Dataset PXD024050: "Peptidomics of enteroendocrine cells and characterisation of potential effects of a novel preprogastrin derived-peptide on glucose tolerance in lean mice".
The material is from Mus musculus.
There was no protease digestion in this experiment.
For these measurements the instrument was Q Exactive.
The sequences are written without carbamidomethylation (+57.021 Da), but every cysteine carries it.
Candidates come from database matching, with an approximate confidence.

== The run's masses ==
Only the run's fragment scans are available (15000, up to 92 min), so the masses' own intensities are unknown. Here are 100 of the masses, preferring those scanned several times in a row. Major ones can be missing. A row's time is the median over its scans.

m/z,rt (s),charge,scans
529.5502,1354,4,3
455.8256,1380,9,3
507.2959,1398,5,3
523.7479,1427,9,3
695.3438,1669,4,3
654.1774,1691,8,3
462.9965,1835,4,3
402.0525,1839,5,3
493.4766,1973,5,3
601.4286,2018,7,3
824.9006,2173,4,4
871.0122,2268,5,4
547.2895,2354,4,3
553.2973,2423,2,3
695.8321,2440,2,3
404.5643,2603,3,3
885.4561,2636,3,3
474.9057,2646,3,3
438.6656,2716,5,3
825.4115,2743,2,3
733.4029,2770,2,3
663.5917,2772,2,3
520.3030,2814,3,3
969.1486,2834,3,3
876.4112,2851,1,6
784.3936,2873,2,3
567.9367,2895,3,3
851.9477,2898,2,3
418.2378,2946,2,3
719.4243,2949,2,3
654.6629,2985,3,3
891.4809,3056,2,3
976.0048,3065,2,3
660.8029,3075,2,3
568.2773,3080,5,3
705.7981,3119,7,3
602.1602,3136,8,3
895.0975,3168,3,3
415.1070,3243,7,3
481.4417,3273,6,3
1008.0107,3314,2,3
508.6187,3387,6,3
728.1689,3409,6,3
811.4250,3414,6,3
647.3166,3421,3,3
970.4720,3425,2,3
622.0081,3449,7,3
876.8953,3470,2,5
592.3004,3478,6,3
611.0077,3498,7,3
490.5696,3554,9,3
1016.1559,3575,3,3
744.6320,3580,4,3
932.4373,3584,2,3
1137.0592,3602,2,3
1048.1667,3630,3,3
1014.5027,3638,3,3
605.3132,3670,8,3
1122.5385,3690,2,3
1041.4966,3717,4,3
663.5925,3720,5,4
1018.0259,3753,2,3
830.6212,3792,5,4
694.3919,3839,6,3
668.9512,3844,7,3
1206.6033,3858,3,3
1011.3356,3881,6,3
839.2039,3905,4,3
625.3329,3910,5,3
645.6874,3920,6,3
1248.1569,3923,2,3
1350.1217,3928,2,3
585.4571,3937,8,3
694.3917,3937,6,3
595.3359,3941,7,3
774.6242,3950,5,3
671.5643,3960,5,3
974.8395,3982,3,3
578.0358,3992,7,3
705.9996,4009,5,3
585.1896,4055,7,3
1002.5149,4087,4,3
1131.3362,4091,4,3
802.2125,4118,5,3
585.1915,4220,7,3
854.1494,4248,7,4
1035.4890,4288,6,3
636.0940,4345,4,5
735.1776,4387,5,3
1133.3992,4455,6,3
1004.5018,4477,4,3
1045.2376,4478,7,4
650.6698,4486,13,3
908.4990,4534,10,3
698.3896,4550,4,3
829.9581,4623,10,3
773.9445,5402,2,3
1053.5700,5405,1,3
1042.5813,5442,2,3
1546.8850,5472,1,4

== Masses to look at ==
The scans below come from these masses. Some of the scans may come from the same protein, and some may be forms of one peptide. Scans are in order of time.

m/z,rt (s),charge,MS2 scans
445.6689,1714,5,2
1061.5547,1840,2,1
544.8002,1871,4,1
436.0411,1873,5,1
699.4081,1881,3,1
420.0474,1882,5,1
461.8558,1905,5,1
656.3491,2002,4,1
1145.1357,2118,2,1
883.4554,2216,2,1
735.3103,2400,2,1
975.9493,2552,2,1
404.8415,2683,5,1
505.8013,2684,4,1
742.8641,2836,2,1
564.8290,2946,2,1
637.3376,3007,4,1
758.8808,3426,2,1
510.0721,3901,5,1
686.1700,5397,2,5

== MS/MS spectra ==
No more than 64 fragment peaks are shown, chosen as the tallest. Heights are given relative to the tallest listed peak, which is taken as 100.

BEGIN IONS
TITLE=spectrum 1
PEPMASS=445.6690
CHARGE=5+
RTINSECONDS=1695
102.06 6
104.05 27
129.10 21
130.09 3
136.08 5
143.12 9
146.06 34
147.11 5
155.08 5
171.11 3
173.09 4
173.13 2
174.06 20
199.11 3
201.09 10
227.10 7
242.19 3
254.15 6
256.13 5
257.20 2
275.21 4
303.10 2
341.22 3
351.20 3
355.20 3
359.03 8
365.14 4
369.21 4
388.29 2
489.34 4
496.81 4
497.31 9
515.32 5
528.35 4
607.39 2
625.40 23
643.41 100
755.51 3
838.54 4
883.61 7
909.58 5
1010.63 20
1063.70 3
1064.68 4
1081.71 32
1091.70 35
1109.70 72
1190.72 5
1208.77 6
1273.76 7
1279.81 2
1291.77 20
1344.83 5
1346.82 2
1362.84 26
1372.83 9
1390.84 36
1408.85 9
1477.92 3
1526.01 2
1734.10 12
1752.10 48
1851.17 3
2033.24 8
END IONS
Candidate: (ac)-MEAVPEKKKKVATVPGTLKK - almost certain, 99%
From: Large ribosomal subunit protein uL30 (Rpl7, P14148)
Peaks accounted for:
y6 643.41
y16 1752.10
a1 146.06
Imm-M 104.05
y6-H2O 625.40
y1-H2O 129.10
b1 174.06
y16-H2O 1734.10
EA internal 201.09
PGTLK internal 497.31
AV-CO internal 143.12
y19-H2O 2033.24
PE internal 227.10
Imm-E 102.06
VPG internal 254.15
y1 147.11
PG internal 155.08
PGT internal 256.13
ATVP internal 369.21
AT internal 173.09
y4 489.34
y2 275.21
y5-H2O 528.35
y1-NH3 130.09
PE-CO internal 199.11
LK internal 242.19
AV internal 171.11
y17 1851.17
PEK internal 355.20
y2-H2O 257.20
y3 388.29
b2 303.10
y14 1526.01

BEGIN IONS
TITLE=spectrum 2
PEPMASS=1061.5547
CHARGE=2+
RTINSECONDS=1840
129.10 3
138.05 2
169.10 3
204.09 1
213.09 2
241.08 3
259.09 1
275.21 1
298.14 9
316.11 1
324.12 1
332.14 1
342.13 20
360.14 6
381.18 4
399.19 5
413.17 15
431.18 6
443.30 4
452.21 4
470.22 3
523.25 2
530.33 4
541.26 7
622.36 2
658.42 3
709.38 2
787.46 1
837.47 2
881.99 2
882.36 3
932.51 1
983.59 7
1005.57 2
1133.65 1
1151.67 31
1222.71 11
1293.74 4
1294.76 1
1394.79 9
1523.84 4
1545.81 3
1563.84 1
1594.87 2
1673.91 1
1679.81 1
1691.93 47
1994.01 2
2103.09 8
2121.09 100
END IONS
Candidate: (ac)-SETAPAETAAPAPVEKSPAKK - almost certain, 99%
From: Histone H1.5 (H1-5, P43276)
Peaks accounted for:
y17 1691.93
y11 1151.67
b3-H2O 342.13
b4-H2O 413.17
y12 1222.71
y14 1394.79
PAE internal 298.14
PAETAA internal 541.26
y9 983.59
b4 431.18
b3 360.14
ETAP internal 399.19
y15 1523.84
y13 1293.74
y4 443.30
y5 530.33
PAETA internal 470.22
AP internal 169.10
b2-H2O 241.08
y6 658.42
y1-H2O 129.10
y17-H2O++ 837.47
y18++ 881.99
PAPVEK internal 622.36
y16 1594.87
b17 1679.81
y7 787.46
y17-H2O 1673.91
b2 259.09
y19++ 932.51
y2 275.21
a3 332.14

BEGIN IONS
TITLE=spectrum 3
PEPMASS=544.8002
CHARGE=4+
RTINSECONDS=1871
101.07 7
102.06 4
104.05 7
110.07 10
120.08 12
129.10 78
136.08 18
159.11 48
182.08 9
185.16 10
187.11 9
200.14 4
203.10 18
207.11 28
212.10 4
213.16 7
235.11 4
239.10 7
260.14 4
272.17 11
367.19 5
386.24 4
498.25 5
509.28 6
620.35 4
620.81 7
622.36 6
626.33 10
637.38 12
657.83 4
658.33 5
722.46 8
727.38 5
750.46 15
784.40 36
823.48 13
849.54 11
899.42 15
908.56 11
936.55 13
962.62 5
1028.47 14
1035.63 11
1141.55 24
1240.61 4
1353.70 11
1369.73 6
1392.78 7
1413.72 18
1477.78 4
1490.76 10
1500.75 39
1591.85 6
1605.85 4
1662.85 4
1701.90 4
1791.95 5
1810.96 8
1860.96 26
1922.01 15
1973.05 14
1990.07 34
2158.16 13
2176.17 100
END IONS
Candidate: SVKAKTAHIVLEDGTKMKGY - almost certain, 99%
From: Carbamoyl-phosphate synthase [ammonia], mitochondrial (Cps1, Q8C196)
Peaks accounted for:
prec 2176.17
a2 159.11
y7 784.40
y18 1990.07
y10 1141.55
Imm-Y 136.08
y8 899.42
y9 1028.47
y18-NH3 1973.05
b9 936.55
b8 823.48
y12 1353.70
a9 908.56
b10 1035.63
y13 1490.76
y5 626.33
IV-CO internal 185.16
Imm-H 110.07
y1 182.08
b2 187.11
y11++ 620.81
b13 1392.78
IV internal 213.16
y2 239.10
Imm-M 104.05
y6 727.38
y3 367.19
y11 1240.61
y15 1662.85
Imm-E 102.06
KA internal 200.14
b4 386.24
KM internal 260.14

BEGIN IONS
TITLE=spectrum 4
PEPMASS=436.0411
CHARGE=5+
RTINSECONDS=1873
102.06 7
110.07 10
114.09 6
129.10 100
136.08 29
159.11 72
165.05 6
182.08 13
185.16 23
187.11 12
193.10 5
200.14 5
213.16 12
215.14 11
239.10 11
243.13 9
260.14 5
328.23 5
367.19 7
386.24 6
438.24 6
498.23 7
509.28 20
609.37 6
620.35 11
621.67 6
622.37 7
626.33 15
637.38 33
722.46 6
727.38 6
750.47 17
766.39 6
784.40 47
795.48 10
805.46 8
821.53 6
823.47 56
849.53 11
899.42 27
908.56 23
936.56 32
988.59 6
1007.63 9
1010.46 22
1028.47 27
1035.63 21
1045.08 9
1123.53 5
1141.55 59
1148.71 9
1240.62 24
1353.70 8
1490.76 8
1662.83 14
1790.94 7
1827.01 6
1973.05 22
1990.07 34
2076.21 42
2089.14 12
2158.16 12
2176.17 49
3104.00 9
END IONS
Same neutral mass as scan 3, at another charge and at about the same time. The peaks in common include scan 3's y7, y8, y9, y10, y11, y12, y13 and y18.
Candidate: SVKAKTAHIVLEDGTKMKGY - almost certain, 99%
From: Carbamoyl-phosphate synthase [ammonia], mitochondrial (Cps1, Q8C196)
Peaks accounted for:
a2 159.11
y10 1141.55
b8 823.47
prec 2176.17
y7 784.40
y18 1990.07
b9 936.56
Imm-Y 136.08
y8 899.42
y9 1028.47
y11 1240.62
a9 908.56
IV-CO internal 185.16
y18-NH3 1973.05
y9-H2O 1010.46
b10 1035.63
y5 626.33
y1 182.08
b2 187.11
IV internal 213.16
y19 2089.14
y2 239.10
Imm-H 110.07
a8 795.48
y19++ 1045.08
b11 1148.71
a10 1007.63
y6+++ 243.13
y13 1490.76
y12 1353.70
b8-H2O 805.46
y4 498.23
y16 1790.94
Imm-E 102.06
y6 727.38
KTAH internal 438.24
y7-H2O 766.39
b4 386.24
KM internal 260.14
KA internal 200.14
KAK internal 328.23

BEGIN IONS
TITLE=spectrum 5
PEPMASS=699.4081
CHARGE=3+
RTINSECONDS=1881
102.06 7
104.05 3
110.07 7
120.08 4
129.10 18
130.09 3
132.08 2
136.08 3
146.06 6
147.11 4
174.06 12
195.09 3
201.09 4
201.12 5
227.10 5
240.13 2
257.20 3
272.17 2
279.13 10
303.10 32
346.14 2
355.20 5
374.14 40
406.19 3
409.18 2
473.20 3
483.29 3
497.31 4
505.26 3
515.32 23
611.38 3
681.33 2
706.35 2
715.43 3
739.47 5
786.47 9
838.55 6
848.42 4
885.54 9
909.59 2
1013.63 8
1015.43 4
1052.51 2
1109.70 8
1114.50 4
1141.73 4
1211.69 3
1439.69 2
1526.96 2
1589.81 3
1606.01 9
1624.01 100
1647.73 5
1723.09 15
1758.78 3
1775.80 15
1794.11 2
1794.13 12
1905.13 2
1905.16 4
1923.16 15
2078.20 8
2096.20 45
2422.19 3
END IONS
Compared with scan 1, this peptide measures about 128.11 Da lighter. The peaks in common include scan 1's b1, b2 and y1. Shifted by that mass: scan 1's y6 to 515.32 (y5 here), y16 to 1624.01 (y15 here), y17 to 1723.09 (y16 here).
Candidate: (ac)-MEAVPEKKKKVATVPGTLK - almost certain, 99%
From: Large ribosomal subunit protein uL30 (Rpl7, P14148)
Peaks accounted for:
y15 1624.01
prec 2096.20
b3 374.14
b2 303.10
y5 515.32
y1-H2O 129.10
y18 1923.16
y16 1723.09
y17 1794.13
b1 174.06
y8 786.47
y9 885.54
y15-H2O 1606.01
y10 1013.63
Imm-E 102.06
a1 146.06
y4-NH3++ 201.12
PE internal 227.10
PEK internal 355.20
y1 147.11
y18-H2O 1905.16
EA internal 201.09
y11 1141.73
y5-H2O 497.31
y7 715.43
Imm-M 104.05
PEKK internal 483.29
PEKKK internal 611.38
KK internal 257.20
b4 473.20
b10 1211.69
y1-NH3 130.09
a3 346.14
y14 1526.96

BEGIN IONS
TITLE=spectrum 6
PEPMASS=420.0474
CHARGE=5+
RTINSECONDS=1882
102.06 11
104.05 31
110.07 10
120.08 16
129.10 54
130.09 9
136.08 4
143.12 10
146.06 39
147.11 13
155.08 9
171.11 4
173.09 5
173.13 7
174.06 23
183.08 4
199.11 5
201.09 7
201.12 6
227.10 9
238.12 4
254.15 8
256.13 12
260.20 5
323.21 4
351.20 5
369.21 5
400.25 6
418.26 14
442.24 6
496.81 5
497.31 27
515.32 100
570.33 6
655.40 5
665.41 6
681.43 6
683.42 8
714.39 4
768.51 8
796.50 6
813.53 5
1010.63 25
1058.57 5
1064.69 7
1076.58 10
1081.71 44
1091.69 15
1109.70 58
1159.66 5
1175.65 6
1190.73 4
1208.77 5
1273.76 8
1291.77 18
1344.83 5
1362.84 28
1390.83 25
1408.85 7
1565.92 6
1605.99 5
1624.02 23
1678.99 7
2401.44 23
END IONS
The same neutral mass as scan 5, at another charge and at about the same time. Recurring here: scan 5's b1, y1, y5 and y15.
Candidate: (ac)-MEAVPEKKKKVATVPGTLK - highly likely, 90%
From: Large ribosomal subunit protein uL30 (Rpl7, P14148)
Peaks accounted for:
y5 515.32
y1-H2O 129.10
a1 146.06
Imm-M 104.05
y5-H2O 497.31
y15 1624.02
b1 174.06
y4 418.26
y1 147.11
PGT internal 256.13
Imm-E 102.06
y1-NH3 130.09
VPG internal 254.15
y4-NH3++ 201.12
y4-H2O 400.25
y2 260.20
y15-H2O 1605.99
ATVP internal 369.21
PGT-H2O internal 238.12

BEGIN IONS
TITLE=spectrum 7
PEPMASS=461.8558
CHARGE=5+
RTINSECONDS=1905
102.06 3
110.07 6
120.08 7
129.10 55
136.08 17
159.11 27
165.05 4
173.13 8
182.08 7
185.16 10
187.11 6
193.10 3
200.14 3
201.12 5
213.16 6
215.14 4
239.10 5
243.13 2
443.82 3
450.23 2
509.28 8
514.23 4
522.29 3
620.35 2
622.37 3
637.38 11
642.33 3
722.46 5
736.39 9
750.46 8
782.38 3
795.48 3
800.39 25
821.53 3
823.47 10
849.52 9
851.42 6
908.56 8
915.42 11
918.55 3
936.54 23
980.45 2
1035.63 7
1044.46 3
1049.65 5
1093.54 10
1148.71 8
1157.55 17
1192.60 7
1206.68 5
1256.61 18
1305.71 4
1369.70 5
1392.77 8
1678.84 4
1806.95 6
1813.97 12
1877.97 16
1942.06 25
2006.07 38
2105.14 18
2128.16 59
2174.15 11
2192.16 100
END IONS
Against scan 3, the neutral mass is about 129.07 Da heavier. Recurring here: that scan's y1 and y2. Moved by the same mass: scan 3's y9 to 1157.55 (y10 here), y11 to 1369.70 (y12 here).
Candidate: LSVKAKTAHIVLEDGTKM(ox)KGY - almost certain, 99%
From: Carbamoyl-phosphate synthase [ammonia], mitochondrial (Cps1, Q8C196)
Peaks accounted for:
y20 2192.16
y20-CH4SO 2128.16
y18 2006.07
SV-CO internal 159.11
y7 800.39
y18-CH4SO 1942.06
y11 1256.61
y19 2105.14
y10 1157.55
Imm-Y 136.08
y17 1877.97
y17-CH4SO 1813.97
y8 915.42
y20-H2O 2174.15
b16-H2O++ 823.47
y10-CH4SO 1093.54
IV-CO internal 185.16
a2 173.13
b11 1148.71
y1 182.08
Imm-H 110.07
y8-CH4SO 851.42
y16 1806.95
IV internal 213.16
SV internal 187.11
y12 1369.70
b10 1049.65
b2 201.12
y2 239.10
y12-CH4SO 1305.71
y4 514.23
LE-CO internal 215.14
y15 1678.84
y9 1044.46
y7-H2O 782.38
b9-H2O 918.55
Imm-E 102.06
y5 642.33
KA internal 200.14
LE internal 243.13
y4-CH4SO 450.23

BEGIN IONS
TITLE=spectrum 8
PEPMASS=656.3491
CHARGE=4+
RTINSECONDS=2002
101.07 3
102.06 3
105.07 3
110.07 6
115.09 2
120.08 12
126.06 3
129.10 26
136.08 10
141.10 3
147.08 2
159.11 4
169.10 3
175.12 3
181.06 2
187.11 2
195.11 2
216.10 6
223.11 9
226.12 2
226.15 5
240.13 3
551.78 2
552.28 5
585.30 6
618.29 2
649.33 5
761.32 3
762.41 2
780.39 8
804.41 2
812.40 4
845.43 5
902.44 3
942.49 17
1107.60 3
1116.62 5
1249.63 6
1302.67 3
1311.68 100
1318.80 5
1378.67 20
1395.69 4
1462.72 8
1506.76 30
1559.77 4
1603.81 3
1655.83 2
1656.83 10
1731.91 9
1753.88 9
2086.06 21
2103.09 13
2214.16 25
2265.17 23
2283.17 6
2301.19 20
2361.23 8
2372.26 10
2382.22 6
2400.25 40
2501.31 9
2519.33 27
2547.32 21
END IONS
Candidate: SRNRTGTETVFEKPKEGPAKSVFG - almost certain, 99%
From: Musculoskeletal embryonic nuclear protein 1 (Mustn1, Q99JI1)
Peaks accounted for:
prec++ 1311.68
b22 2400.25
b13 1506.76
a23 2519.33
b20 2214.16
y21 2265.17
b23 2547.32
b19 2086.06
b12 1378.67
b21 2301.19
Imm-F 120.08
a22 2372.26
y2 223.11
b15 1731.91
y22-H2O 2361.23
b22-H2O 2382.22
b11 1249.63
b21-H2O 2283.17
y11 1116.62
KP internal 226.15
SV-CO internal 159.11
Imm-E 102.06
PA internal 169.10
b14 1603.81
b8 902.44
PA-CO internal 141.10
SV internal 187.11
y8 762.41
GPA internal 226.12
b10++ 551.78

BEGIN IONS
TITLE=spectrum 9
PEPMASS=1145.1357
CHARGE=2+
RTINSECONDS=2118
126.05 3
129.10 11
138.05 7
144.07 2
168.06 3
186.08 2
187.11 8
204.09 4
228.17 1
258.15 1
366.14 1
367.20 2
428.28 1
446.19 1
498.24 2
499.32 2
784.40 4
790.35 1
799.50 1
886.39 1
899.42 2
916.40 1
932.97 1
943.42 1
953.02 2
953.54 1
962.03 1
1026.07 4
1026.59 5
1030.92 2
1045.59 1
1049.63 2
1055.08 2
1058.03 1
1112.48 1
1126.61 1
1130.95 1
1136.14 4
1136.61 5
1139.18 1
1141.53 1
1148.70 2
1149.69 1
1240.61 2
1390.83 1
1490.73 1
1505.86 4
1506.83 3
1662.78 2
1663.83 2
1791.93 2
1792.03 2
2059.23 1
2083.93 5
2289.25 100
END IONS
Compared with scan 7, this peptide measures about 15.99 Da lighter. The peaks in common include scan 7's b11. Moved by the same mass: that scan's y4 to 498.24, y7 to 784.40, y8 to 899.42, y11 to 1240.61.
Candidate: LSVKAKTAHIVLEDGTKMKGY - almost certain, 99%
From: Carbamoyl-phosphate synthase [ammonia], mitochondrial (Cps1, Q8C196)
Peaks accounted for:
prec 2289.25
prec-NH3++ 1136.61
b19++ 1026.07
b14 1505.86
y7 784.40
prec-H2O++ 1136.14
b17 1792.03
b5 499.32
y3 367.20
b11 1148.70
b18-H2O++ 953.02
b10 1049.63
y11 1240.61
y4 498.24
y8 899.42
y10 1141.53
b20-H2O++ 1045.59
b8 799.50
b18++ 962.03
b4 428.28
y13 1490.73
b13 1390.83
b18-NH3++ 953.54

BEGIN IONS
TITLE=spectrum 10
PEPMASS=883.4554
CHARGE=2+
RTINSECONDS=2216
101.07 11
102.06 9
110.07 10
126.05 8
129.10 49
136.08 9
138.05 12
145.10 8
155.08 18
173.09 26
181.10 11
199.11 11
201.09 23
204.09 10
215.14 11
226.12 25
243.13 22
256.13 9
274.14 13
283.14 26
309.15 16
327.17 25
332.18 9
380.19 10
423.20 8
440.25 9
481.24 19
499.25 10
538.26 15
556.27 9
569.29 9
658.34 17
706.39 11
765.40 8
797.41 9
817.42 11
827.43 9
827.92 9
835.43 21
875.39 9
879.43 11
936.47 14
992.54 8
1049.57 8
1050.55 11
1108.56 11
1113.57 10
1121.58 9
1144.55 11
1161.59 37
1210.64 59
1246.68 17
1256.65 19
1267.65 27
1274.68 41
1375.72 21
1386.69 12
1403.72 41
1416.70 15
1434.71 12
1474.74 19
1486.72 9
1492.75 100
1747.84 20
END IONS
Candidate: TATPGAGPPTKEPTQLEA - highly likely, 90%
From: Nuclear pore complex protein Nup214 (Nup214, Q80U93)
Peaks accounted for:
y15 1492.75
y11 1210.64
y12 1267.65
b2 173.09
PGAG internal 283.14
PGA internal 226.12
PTQ internal 327.17
y2-H2O 201.09
LE internal 243.13
b6-H2O 481.24
y15-H2O 1474.74
b2-H2O 155.08
y6 658.34
PTQ-H2O internal 309.15
b7-H2O 538.26
b15-H2O 1416.70
b3 274.14
b15 1434.71
TP-H2O internal 181.10
b12 1108.56
LE-CO internal 215.14
TP internal 199.11
Imm-Q 101.07
PGAGP internal 380.19
b6 499.25
y10 1113.57
b3-H2O 256.13
y3 332.18
Imm-E 102.06
b7 556.27
PTQL internal 440.25
PTQLE internal 569.29
y16++ 797.41
a2 145.10
b16-H2O++ 765.40

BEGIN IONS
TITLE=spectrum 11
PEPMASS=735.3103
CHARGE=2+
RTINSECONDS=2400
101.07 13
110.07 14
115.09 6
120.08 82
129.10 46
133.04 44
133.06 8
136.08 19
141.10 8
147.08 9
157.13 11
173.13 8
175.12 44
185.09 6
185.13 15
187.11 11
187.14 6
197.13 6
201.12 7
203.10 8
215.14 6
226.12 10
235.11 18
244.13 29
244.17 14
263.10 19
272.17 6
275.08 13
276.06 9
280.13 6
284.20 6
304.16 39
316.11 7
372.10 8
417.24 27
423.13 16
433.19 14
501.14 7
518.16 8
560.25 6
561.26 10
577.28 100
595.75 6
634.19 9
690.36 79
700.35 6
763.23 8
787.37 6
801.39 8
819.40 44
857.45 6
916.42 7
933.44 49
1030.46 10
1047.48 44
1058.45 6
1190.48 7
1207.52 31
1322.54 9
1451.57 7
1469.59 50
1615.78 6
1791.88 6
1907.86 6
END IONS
Candidate: FDCNNEICIER - almost certain, 99%
From: UMP-CMP kinase (Cmpk1, Q9DBP5)
Peaks accounted for:
y4 577.28
Imm-F 120.08
y5 690.36
y7 933.44
y6 819.40
Imm-C(cam) 133.04
y8 1047.48
y1 175.12
y2 304.16
y9 1207.52
y3 417.24
b2 263.10
a2 235.11
b3 423.13
CN internal 275.08
y8-NH3 1030.46
y10 1322.54
b5-NH3 634.19
DC internal 276.06
y6-H2O 801.39
b6-NH3 763.23
CNNE internal 518.16
y7-NH3 916.42
y9-NH3 1190.48
y4-NH3 560.25
y9-NH3++ 595.75

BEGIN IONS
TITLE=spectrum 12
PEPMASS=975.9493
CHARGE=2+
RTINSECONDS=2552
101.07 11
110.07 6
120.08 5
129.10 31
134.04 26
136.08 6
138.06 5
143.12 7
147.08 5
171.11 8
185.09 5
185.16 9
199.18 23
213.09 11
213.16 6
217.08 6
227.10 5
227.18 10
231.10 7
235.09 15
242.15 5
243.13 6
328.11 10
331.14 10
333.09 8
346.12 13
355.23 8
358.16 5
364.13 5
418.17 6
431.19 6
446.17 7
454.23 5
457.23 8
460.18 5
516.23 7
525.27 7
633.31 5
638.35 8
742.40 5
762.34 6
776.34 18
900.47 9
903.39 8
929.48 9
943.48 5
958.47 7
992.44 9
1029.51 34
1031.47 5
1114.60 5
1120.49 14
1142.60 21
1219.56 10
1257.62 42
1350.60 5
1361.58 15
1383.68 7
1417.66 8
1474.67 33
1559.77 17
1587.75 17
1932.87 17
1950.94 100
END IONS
Candidate: IIQACRGTELDCGIETD - almost certain, 99%
From: Caspase-3 (Casp3, P70677)
Peaks accounted for:
b11 1257.62
b9 1029.51
b13 1474.67
y1 134.04
a2 199.18
b10 1142.60
a14 1559.77
b14 1587.75
y2 235.09
y3-H2O 346.12
Imm-Q 101.07
CGI internal 331.14
b2 227.18
b8 900.47
b12 1417.66
b3 355.23
DCG internal 333.09
y5-H2O 516.23
LDCG internal 446.17
y2-H2O 217.08
y3 364.13
b6 742.40
CGIE internal 460.18
ELD internal 358.16
a10 1114.60

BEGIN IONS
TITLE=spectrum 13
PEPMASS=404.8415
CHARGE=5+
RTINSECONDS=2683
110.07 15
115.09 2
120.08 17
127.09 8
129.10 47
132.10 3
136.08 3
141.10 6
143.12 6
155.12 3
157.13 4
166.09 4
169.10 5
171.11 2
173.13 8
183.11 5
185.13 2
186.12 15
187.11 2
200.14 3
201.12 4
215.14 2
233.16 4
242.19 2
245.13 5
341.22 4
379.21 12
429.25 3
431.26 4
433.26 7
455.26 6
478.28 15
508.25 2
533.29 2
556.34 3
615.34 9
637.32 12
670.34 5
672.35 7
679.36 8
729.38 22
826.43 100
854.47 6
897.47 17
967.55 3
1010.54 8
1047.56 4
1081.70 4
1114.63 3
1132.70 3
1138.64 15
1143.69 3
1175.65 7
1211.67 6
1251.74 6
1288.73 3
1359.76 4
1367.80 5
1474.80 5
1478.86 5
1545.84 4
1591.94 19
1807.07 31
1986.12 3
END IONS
Candidate: NVSKLNILKLAPGGHVGRF - almost certain, 99%
From: Large ribosomal subunit protein uL4 (Rpl4, Q9D8E6)
Peaks accounted for:
y8 826.43
y17 1807.07
y7 729.38
y15 1591.94
y9 897.47
Imm-F 120.08
y11 1138.64
Imm-H 110.07
a2 186.12
y4 478.28
y3 379.21
y5 615.34
y10 1010.54
y6 672.35
b8-NH3++ 433.26
y12 1251.74
AP-CO internal 141.10
y14 1478.86
AP internal 169.10
LNI internal 341.22
LA-CO internal 157.13
y1 166.09
b4 429.25
VS internal 187.11
KL internal 242.19
LA internal 185.13

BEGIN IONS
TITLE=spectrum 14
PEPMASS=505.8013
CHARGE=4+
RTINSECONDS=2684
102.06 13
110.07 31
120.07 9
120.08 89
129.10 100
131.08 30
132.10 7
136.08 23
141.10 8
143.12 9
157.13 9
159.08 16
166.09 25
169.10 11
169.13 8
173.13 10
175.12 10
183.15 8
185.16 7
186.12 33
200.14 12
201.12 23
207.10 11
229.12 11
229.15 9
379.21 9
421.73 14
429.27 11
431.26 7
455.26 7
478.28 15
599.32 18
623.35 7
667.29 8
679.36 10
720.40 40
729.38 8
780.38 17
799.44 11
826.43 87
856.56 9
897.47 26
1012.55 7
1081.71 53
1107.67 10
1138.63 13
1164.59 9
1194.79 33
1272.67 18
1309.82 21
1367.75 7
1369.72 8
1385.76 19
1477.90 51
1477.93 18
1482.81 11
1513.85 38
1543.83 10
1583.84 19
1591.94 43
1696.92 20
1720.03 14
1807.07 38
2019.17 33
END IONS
The same neutral mass as scan 13, in a different charge state and at about the same time. The peaks in common include that scan's y1, y3, y4, y7, y8, y9, y15 and y17.
Candidate: NVSKLNILKLAPGGHVGRF - almost certain, 99%
From: Large ribosomal subunit protein uL4 (Rpl4, Q9D8E6)
Peaks accounted for:
Imm-F 120.08
y8 826.43
y15 1591.94
y17 1807.07
a2 186.12
Imm-H 110.07
y9 897.47
y1 166.09
y4 478.28
y16 1720.03
y3 379.21
y7 729.38

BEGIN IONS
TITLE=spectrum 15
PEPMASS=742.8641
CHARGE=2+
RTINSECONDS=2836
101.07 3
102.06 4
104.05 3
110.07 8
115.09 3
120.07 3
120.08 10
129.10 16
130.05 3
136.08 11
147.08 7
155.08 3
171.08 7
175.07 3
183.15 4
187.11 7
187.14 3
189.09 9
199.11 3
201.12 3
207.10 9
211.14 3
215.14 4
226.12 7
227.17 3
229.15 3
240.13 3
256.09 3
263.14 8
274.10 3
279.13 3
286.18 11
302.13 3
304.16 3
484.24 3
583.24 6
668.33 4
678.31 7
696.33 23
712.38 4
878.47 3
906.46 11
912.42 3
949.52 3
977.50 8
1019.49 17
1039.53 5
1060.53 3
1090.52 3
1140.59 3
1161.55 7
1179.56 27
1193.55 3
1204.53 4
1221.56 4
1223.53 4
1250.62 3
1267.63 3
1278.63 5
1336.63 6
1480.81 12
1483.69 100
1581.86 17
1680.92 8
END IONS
Candidate: SSGDVHLPIASDVST - almost certain, 99%
From: Phosphatidylinositol-binding clathrin assembly protein (Picalm, Q7M6Y3)
Peaks accounted for:
b12 1179.56
b7 696.33
b9 906.46
y2-H2O 189.09
y2 207.10
Imm-H 110.07
b10 977.50
b7-H2O 678.31
a2 147.08
b12-H2O 1161.55
b6 583.24
b13 1278.63
y10 1039.53
y1-H2O 102.06
a7 668.33
ASD internal 274.10
y1 120.07
ASD-H2O internal 256.09
a9 878.47
PIASD internal 484.24
SDV internal 302.13
b2 175.07

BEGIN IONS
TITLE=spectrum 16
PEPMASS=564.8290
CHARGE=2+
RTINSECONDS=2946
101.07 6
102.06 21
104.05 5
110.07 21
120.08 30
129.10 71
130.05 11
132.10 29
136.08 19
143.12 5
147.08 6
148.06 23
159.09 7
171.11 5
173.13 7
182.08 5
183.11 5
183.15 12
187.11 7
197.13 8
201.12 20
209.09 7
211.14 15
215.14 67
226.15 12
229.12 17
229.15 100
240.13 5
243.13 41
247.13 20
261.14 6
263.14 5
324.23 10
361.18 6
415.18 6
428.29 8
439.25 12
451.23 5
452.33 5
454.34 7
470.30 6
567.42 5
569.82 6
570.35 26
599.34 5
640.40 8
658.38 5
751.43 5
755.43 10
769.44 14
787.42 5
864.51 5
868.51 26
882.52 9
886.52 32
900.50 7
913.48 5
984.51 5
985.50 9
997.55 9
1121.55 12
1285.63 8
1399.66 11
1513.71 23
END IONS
Candidate: LESTKPIIDL - almost certain, 99%
From: UMP-CMP kinase (Cmpk1, Q9DBP5)
Peaks accounted for:
a2 215.14
b2 243.13
y8 886.52
y1 132.10
y8-H2O 868.51
y5 570.35
Imm-E 102.06
y2 247.13
y2-H2O 229.12
b7 769.44
PIID internal 439.25
PII internal 324.23
b8 882.52
b9 997.55
b7-H2O 751.43
Apparently also in the isolation window: RSLLEGQEAHYNNLPTPKAI (4+), giving y4 428.29, b4 470.30, b8 913.48, b9 984.51

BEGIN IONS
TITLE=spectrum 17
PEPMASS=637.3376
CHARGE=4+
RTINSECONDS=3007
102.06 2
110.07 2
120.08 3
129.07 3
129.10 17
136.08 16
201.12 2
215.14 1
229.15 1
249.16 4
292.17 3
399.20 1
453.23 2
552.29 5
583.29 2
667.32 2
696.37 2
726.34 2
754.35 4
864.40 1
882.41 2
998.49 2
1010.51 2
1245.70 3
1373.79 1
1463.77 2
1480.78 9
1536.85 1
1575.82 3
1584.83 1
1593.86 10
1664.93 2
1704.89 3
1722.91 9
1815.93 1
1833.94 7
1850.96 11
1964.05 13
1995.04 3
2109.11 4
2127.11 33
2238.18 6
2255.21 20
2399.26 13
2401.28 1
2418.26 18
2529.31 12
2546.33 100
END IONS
Candidate: GAYKYIQELWRKKQSDVMRF - almost certain, 99%
From: Large ribosomal subunit protein eL15 (Rpl15, Q9CZM2)
Peaks accounted for:
prec 2546.33
y16 2127.11
y17 2255.21
y18 2418.26
Imm-Y 136.08
y15 1964.05
y14 1850.96
y12 1593.86
y13 1722.91
y11 1480.78
y14-NH3 1833.94
y17-NH3 2238.18
y4 552.29
y16-H2O 2109.11
y6 754.35
YK internal 292.17
Imm-F 120.08
y13-H2O 1704.89
b2 129.07
b16 1995.04
b6 696.37
y11-NH3 1463.77
b13 1664.93
y7 882.41
b5 583.29
y5 667.32
y8 1010.51
y3 453.23
Imm-E 102.06
y7-H2O 864.40

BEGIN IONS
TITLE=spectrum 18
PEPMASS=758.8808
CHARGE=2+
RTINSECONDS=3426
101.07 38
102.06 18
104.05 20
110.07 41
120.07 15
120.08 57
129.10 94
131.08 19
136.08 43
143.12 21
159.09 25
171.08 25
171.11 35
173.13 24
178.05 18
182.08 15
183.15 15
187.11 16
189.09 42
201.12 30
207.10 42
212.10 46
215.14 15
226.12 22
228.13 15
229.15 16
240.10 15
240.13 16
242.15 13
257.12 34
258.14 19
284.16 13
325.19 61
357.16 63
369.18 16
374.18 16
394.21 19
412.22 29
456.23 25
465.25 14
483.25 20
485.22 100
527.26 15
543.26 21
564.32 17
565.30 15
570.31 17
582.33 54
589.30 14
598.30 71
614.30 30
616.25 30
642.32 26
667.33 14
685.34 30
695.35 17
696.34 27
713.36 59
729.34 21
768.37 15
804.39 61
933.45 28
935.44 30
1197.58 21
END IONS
Candidate: AVSPNLMPMQQIST - almost certain, 99%
From: Succinyl-CoA:3-ketoacid coenzyme A transferase 1, mitochondrial (Oxct1, Q9D0K2)
Peaks accounted for:
PMQQ internal 485.22
PMQQI internal 598.30
PMQ internal 357.16
PNL internal 325.19
y7 804.39
b7 713.36
b6 582.33
y2-H2O 189.09
y2 207.10
Imm-Q 101.07
b2 171.11
y8 935.44
SPNL internal 412.22
b7-NH3 696.34
PNLM internal 456.23
a2 143.12
b11 1197.58
Imm-M 104.05
b3 258.14
y1-H2O 102.06
b7-H2O 695.35
b6-H2O 564.32
b3-H2O 240.13
y1 120.07
VSP internal 284.16

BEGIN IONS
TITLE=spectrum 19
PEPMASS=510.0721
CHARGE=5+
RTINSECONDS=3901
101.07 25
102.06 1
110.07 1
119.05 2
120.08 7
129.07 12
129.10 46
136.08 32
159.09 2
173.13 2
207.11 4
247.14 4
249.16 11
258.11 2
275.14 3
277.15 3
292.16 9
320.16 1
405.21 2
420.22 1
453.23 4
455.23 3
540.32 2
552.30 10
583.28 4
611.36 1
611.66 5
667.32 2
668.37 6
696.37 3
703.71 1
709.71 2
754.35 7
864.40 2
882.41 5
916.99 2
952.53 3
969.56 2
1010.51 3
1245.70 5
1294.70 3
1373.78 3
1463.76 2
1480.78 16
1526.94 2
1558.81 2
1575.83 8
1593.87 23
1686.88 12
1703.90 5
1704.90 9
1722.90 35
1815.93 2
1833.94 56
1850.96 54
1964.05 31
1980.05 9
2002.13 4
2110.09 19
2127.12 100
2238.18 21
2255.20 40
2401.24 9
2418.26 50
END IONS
Same neutral mass as scan 17, at another charge, but 15 min later. The peaks in common include scan 17's y11, y12, y13, y14, y15, y16, y17 and y18.
Candidate: GAYKYIQELWRKKQSDVMRF - almost certain, 99%
From: Large ribosomal subunit protein eL15 (Rpl15, Q9CZM2)
Peaks accounted for:
y16 2127.12
y14-NH3 1833.94
y14 1850.96
y18 2418.26
y17 2255.20
y13 1722.90
Imm-Y 136.08
y15 1964.05
a2 101.07
y12 1593.87
y17-NH3 2238.18
y16-NH3 2110.09
y11 1480.78
b2 129.07
YI-CO internal 249.16
y4 552.30
y18-NH3 2401.24
y13-H2O 1704.90
YK internal 292.16
y6 754.35
Imm-F 120.08
a6 668.37
y7 882.41
y3 453.23
b5 583.28
y10 1294.70
YKY internal 455.23
y8 1010.51
b6 696.37
YI internal 277.15
y11-NH3 1463.76
y16+++ 709.71
y5 667.32
y14-H2O++ 916.99
y7-H2O 864.40
Imm-W 159.09
YIQ internal 405.21
QE internal 258.11
b4 420.22
Imm-E 102.06

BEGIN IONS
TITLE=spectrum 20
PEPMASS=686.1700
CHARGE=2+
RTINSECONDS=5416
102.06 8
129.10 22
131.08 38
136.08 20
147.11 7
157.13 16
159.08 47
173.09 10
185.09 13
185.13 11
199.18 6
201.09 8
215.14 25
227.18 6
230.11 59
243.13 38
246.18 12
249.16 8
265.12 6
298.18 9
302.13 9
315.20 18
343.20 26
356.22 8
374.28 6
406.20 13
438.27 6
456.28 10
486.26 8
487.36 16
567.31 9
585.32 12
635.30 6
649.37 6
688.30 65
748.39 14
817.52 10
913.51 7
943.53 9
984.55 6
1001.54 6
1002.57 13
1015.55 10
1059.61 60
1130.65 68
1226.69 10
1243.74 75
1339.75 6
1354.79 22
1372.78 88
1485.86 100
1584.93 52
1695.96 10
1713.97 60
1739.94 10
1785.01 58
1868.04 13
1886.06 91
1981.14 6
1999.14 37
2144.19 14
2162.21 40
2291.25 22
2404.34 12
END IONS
Candidate: unknown

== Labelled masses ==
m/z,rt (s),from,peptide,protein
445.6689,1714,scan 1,(ac)-MEAVPEKKKKVATVPGTLKK,Rpl7
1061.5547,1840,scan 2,(ac)-SETAPAETAAPAPVEKSPAKK,H1-5
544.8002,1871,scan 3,SVKAKTAHIVLEDGTKMKGY,Cps1
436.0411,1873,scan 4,SVKAKTAHIVLEDGTKMKGY,Cps1
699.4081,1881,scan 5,(ac)-MEAVPEKKKKVATVPGTLK,Rpl7
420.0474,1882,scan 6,(ac)-MEAVPEKKKKVATVPGTLK,Rpl7
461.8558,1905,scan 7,LSVKAKTAHIVLEDGTKM(ox)KGY,Cps1
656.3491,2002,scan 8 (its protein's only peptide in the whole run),SRNRTGTETVFEKPKEGPAKSVFG,Mustn1 (rests on one peptide)
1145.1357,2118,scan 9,LSVKAKTAHIVLEDGTKMKGY,Cps1
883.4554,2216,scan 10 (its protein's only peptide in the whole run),TATPGAGPPTKEPTQLEA,Nup214 (rests on one peptide)
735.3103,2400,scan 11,FDCNNEICIER,Cmpk1
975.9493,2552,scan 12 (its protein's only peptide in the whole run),IIQACRGTELDCGIETD,Casp3 (rests on one peptide)
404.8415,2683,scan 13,NVSKLNILKLAPGGHVGRF,Rpl4
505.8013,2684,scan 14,NVSKLNILKLAPGGHVGRF,Rpl4
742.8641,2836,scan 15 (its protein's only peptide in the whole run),SSGDVHLPIASDVST,Picalm (rests on one peptide)
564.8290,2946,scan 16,LESTKPIIDL,Cmpk1
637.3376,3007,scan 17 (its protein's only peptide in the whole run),GAYKYIQELWRKKQSDVMRF,Rpl15 (rests on one peptide)
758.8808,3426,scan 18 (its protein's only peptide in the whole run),AVSPNLMPMQQIST,Oxct1 (rests on one peptide)
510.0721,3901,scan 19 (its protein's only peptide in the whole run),GAYKYIQELWRKKQSDVMRF,Rpl15 (rests on one peptide)
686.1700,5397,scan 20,unassigned,-

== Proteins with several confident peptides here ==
- Scans 1, 5 and 6: 2 peptides of Large ribosomal subunit protein uL30 (Rpl7, P14148). These scans cover residues 1-20 of its 270 residues.
- Scans 3, 4, 7 and 9: 2 peptides of Carbamoyl-phosphate synthase [ammonia], mitochondrial (Cps1, Q8C196). These scans cover residues 39-59 of its 1500 residues.
- Scans 11 and 16: 2 peptides of UMP-CMP kinase (Cmpk1, Q9DBP5). These scans cover residues 120-130 and 156-165 of its 196 residues.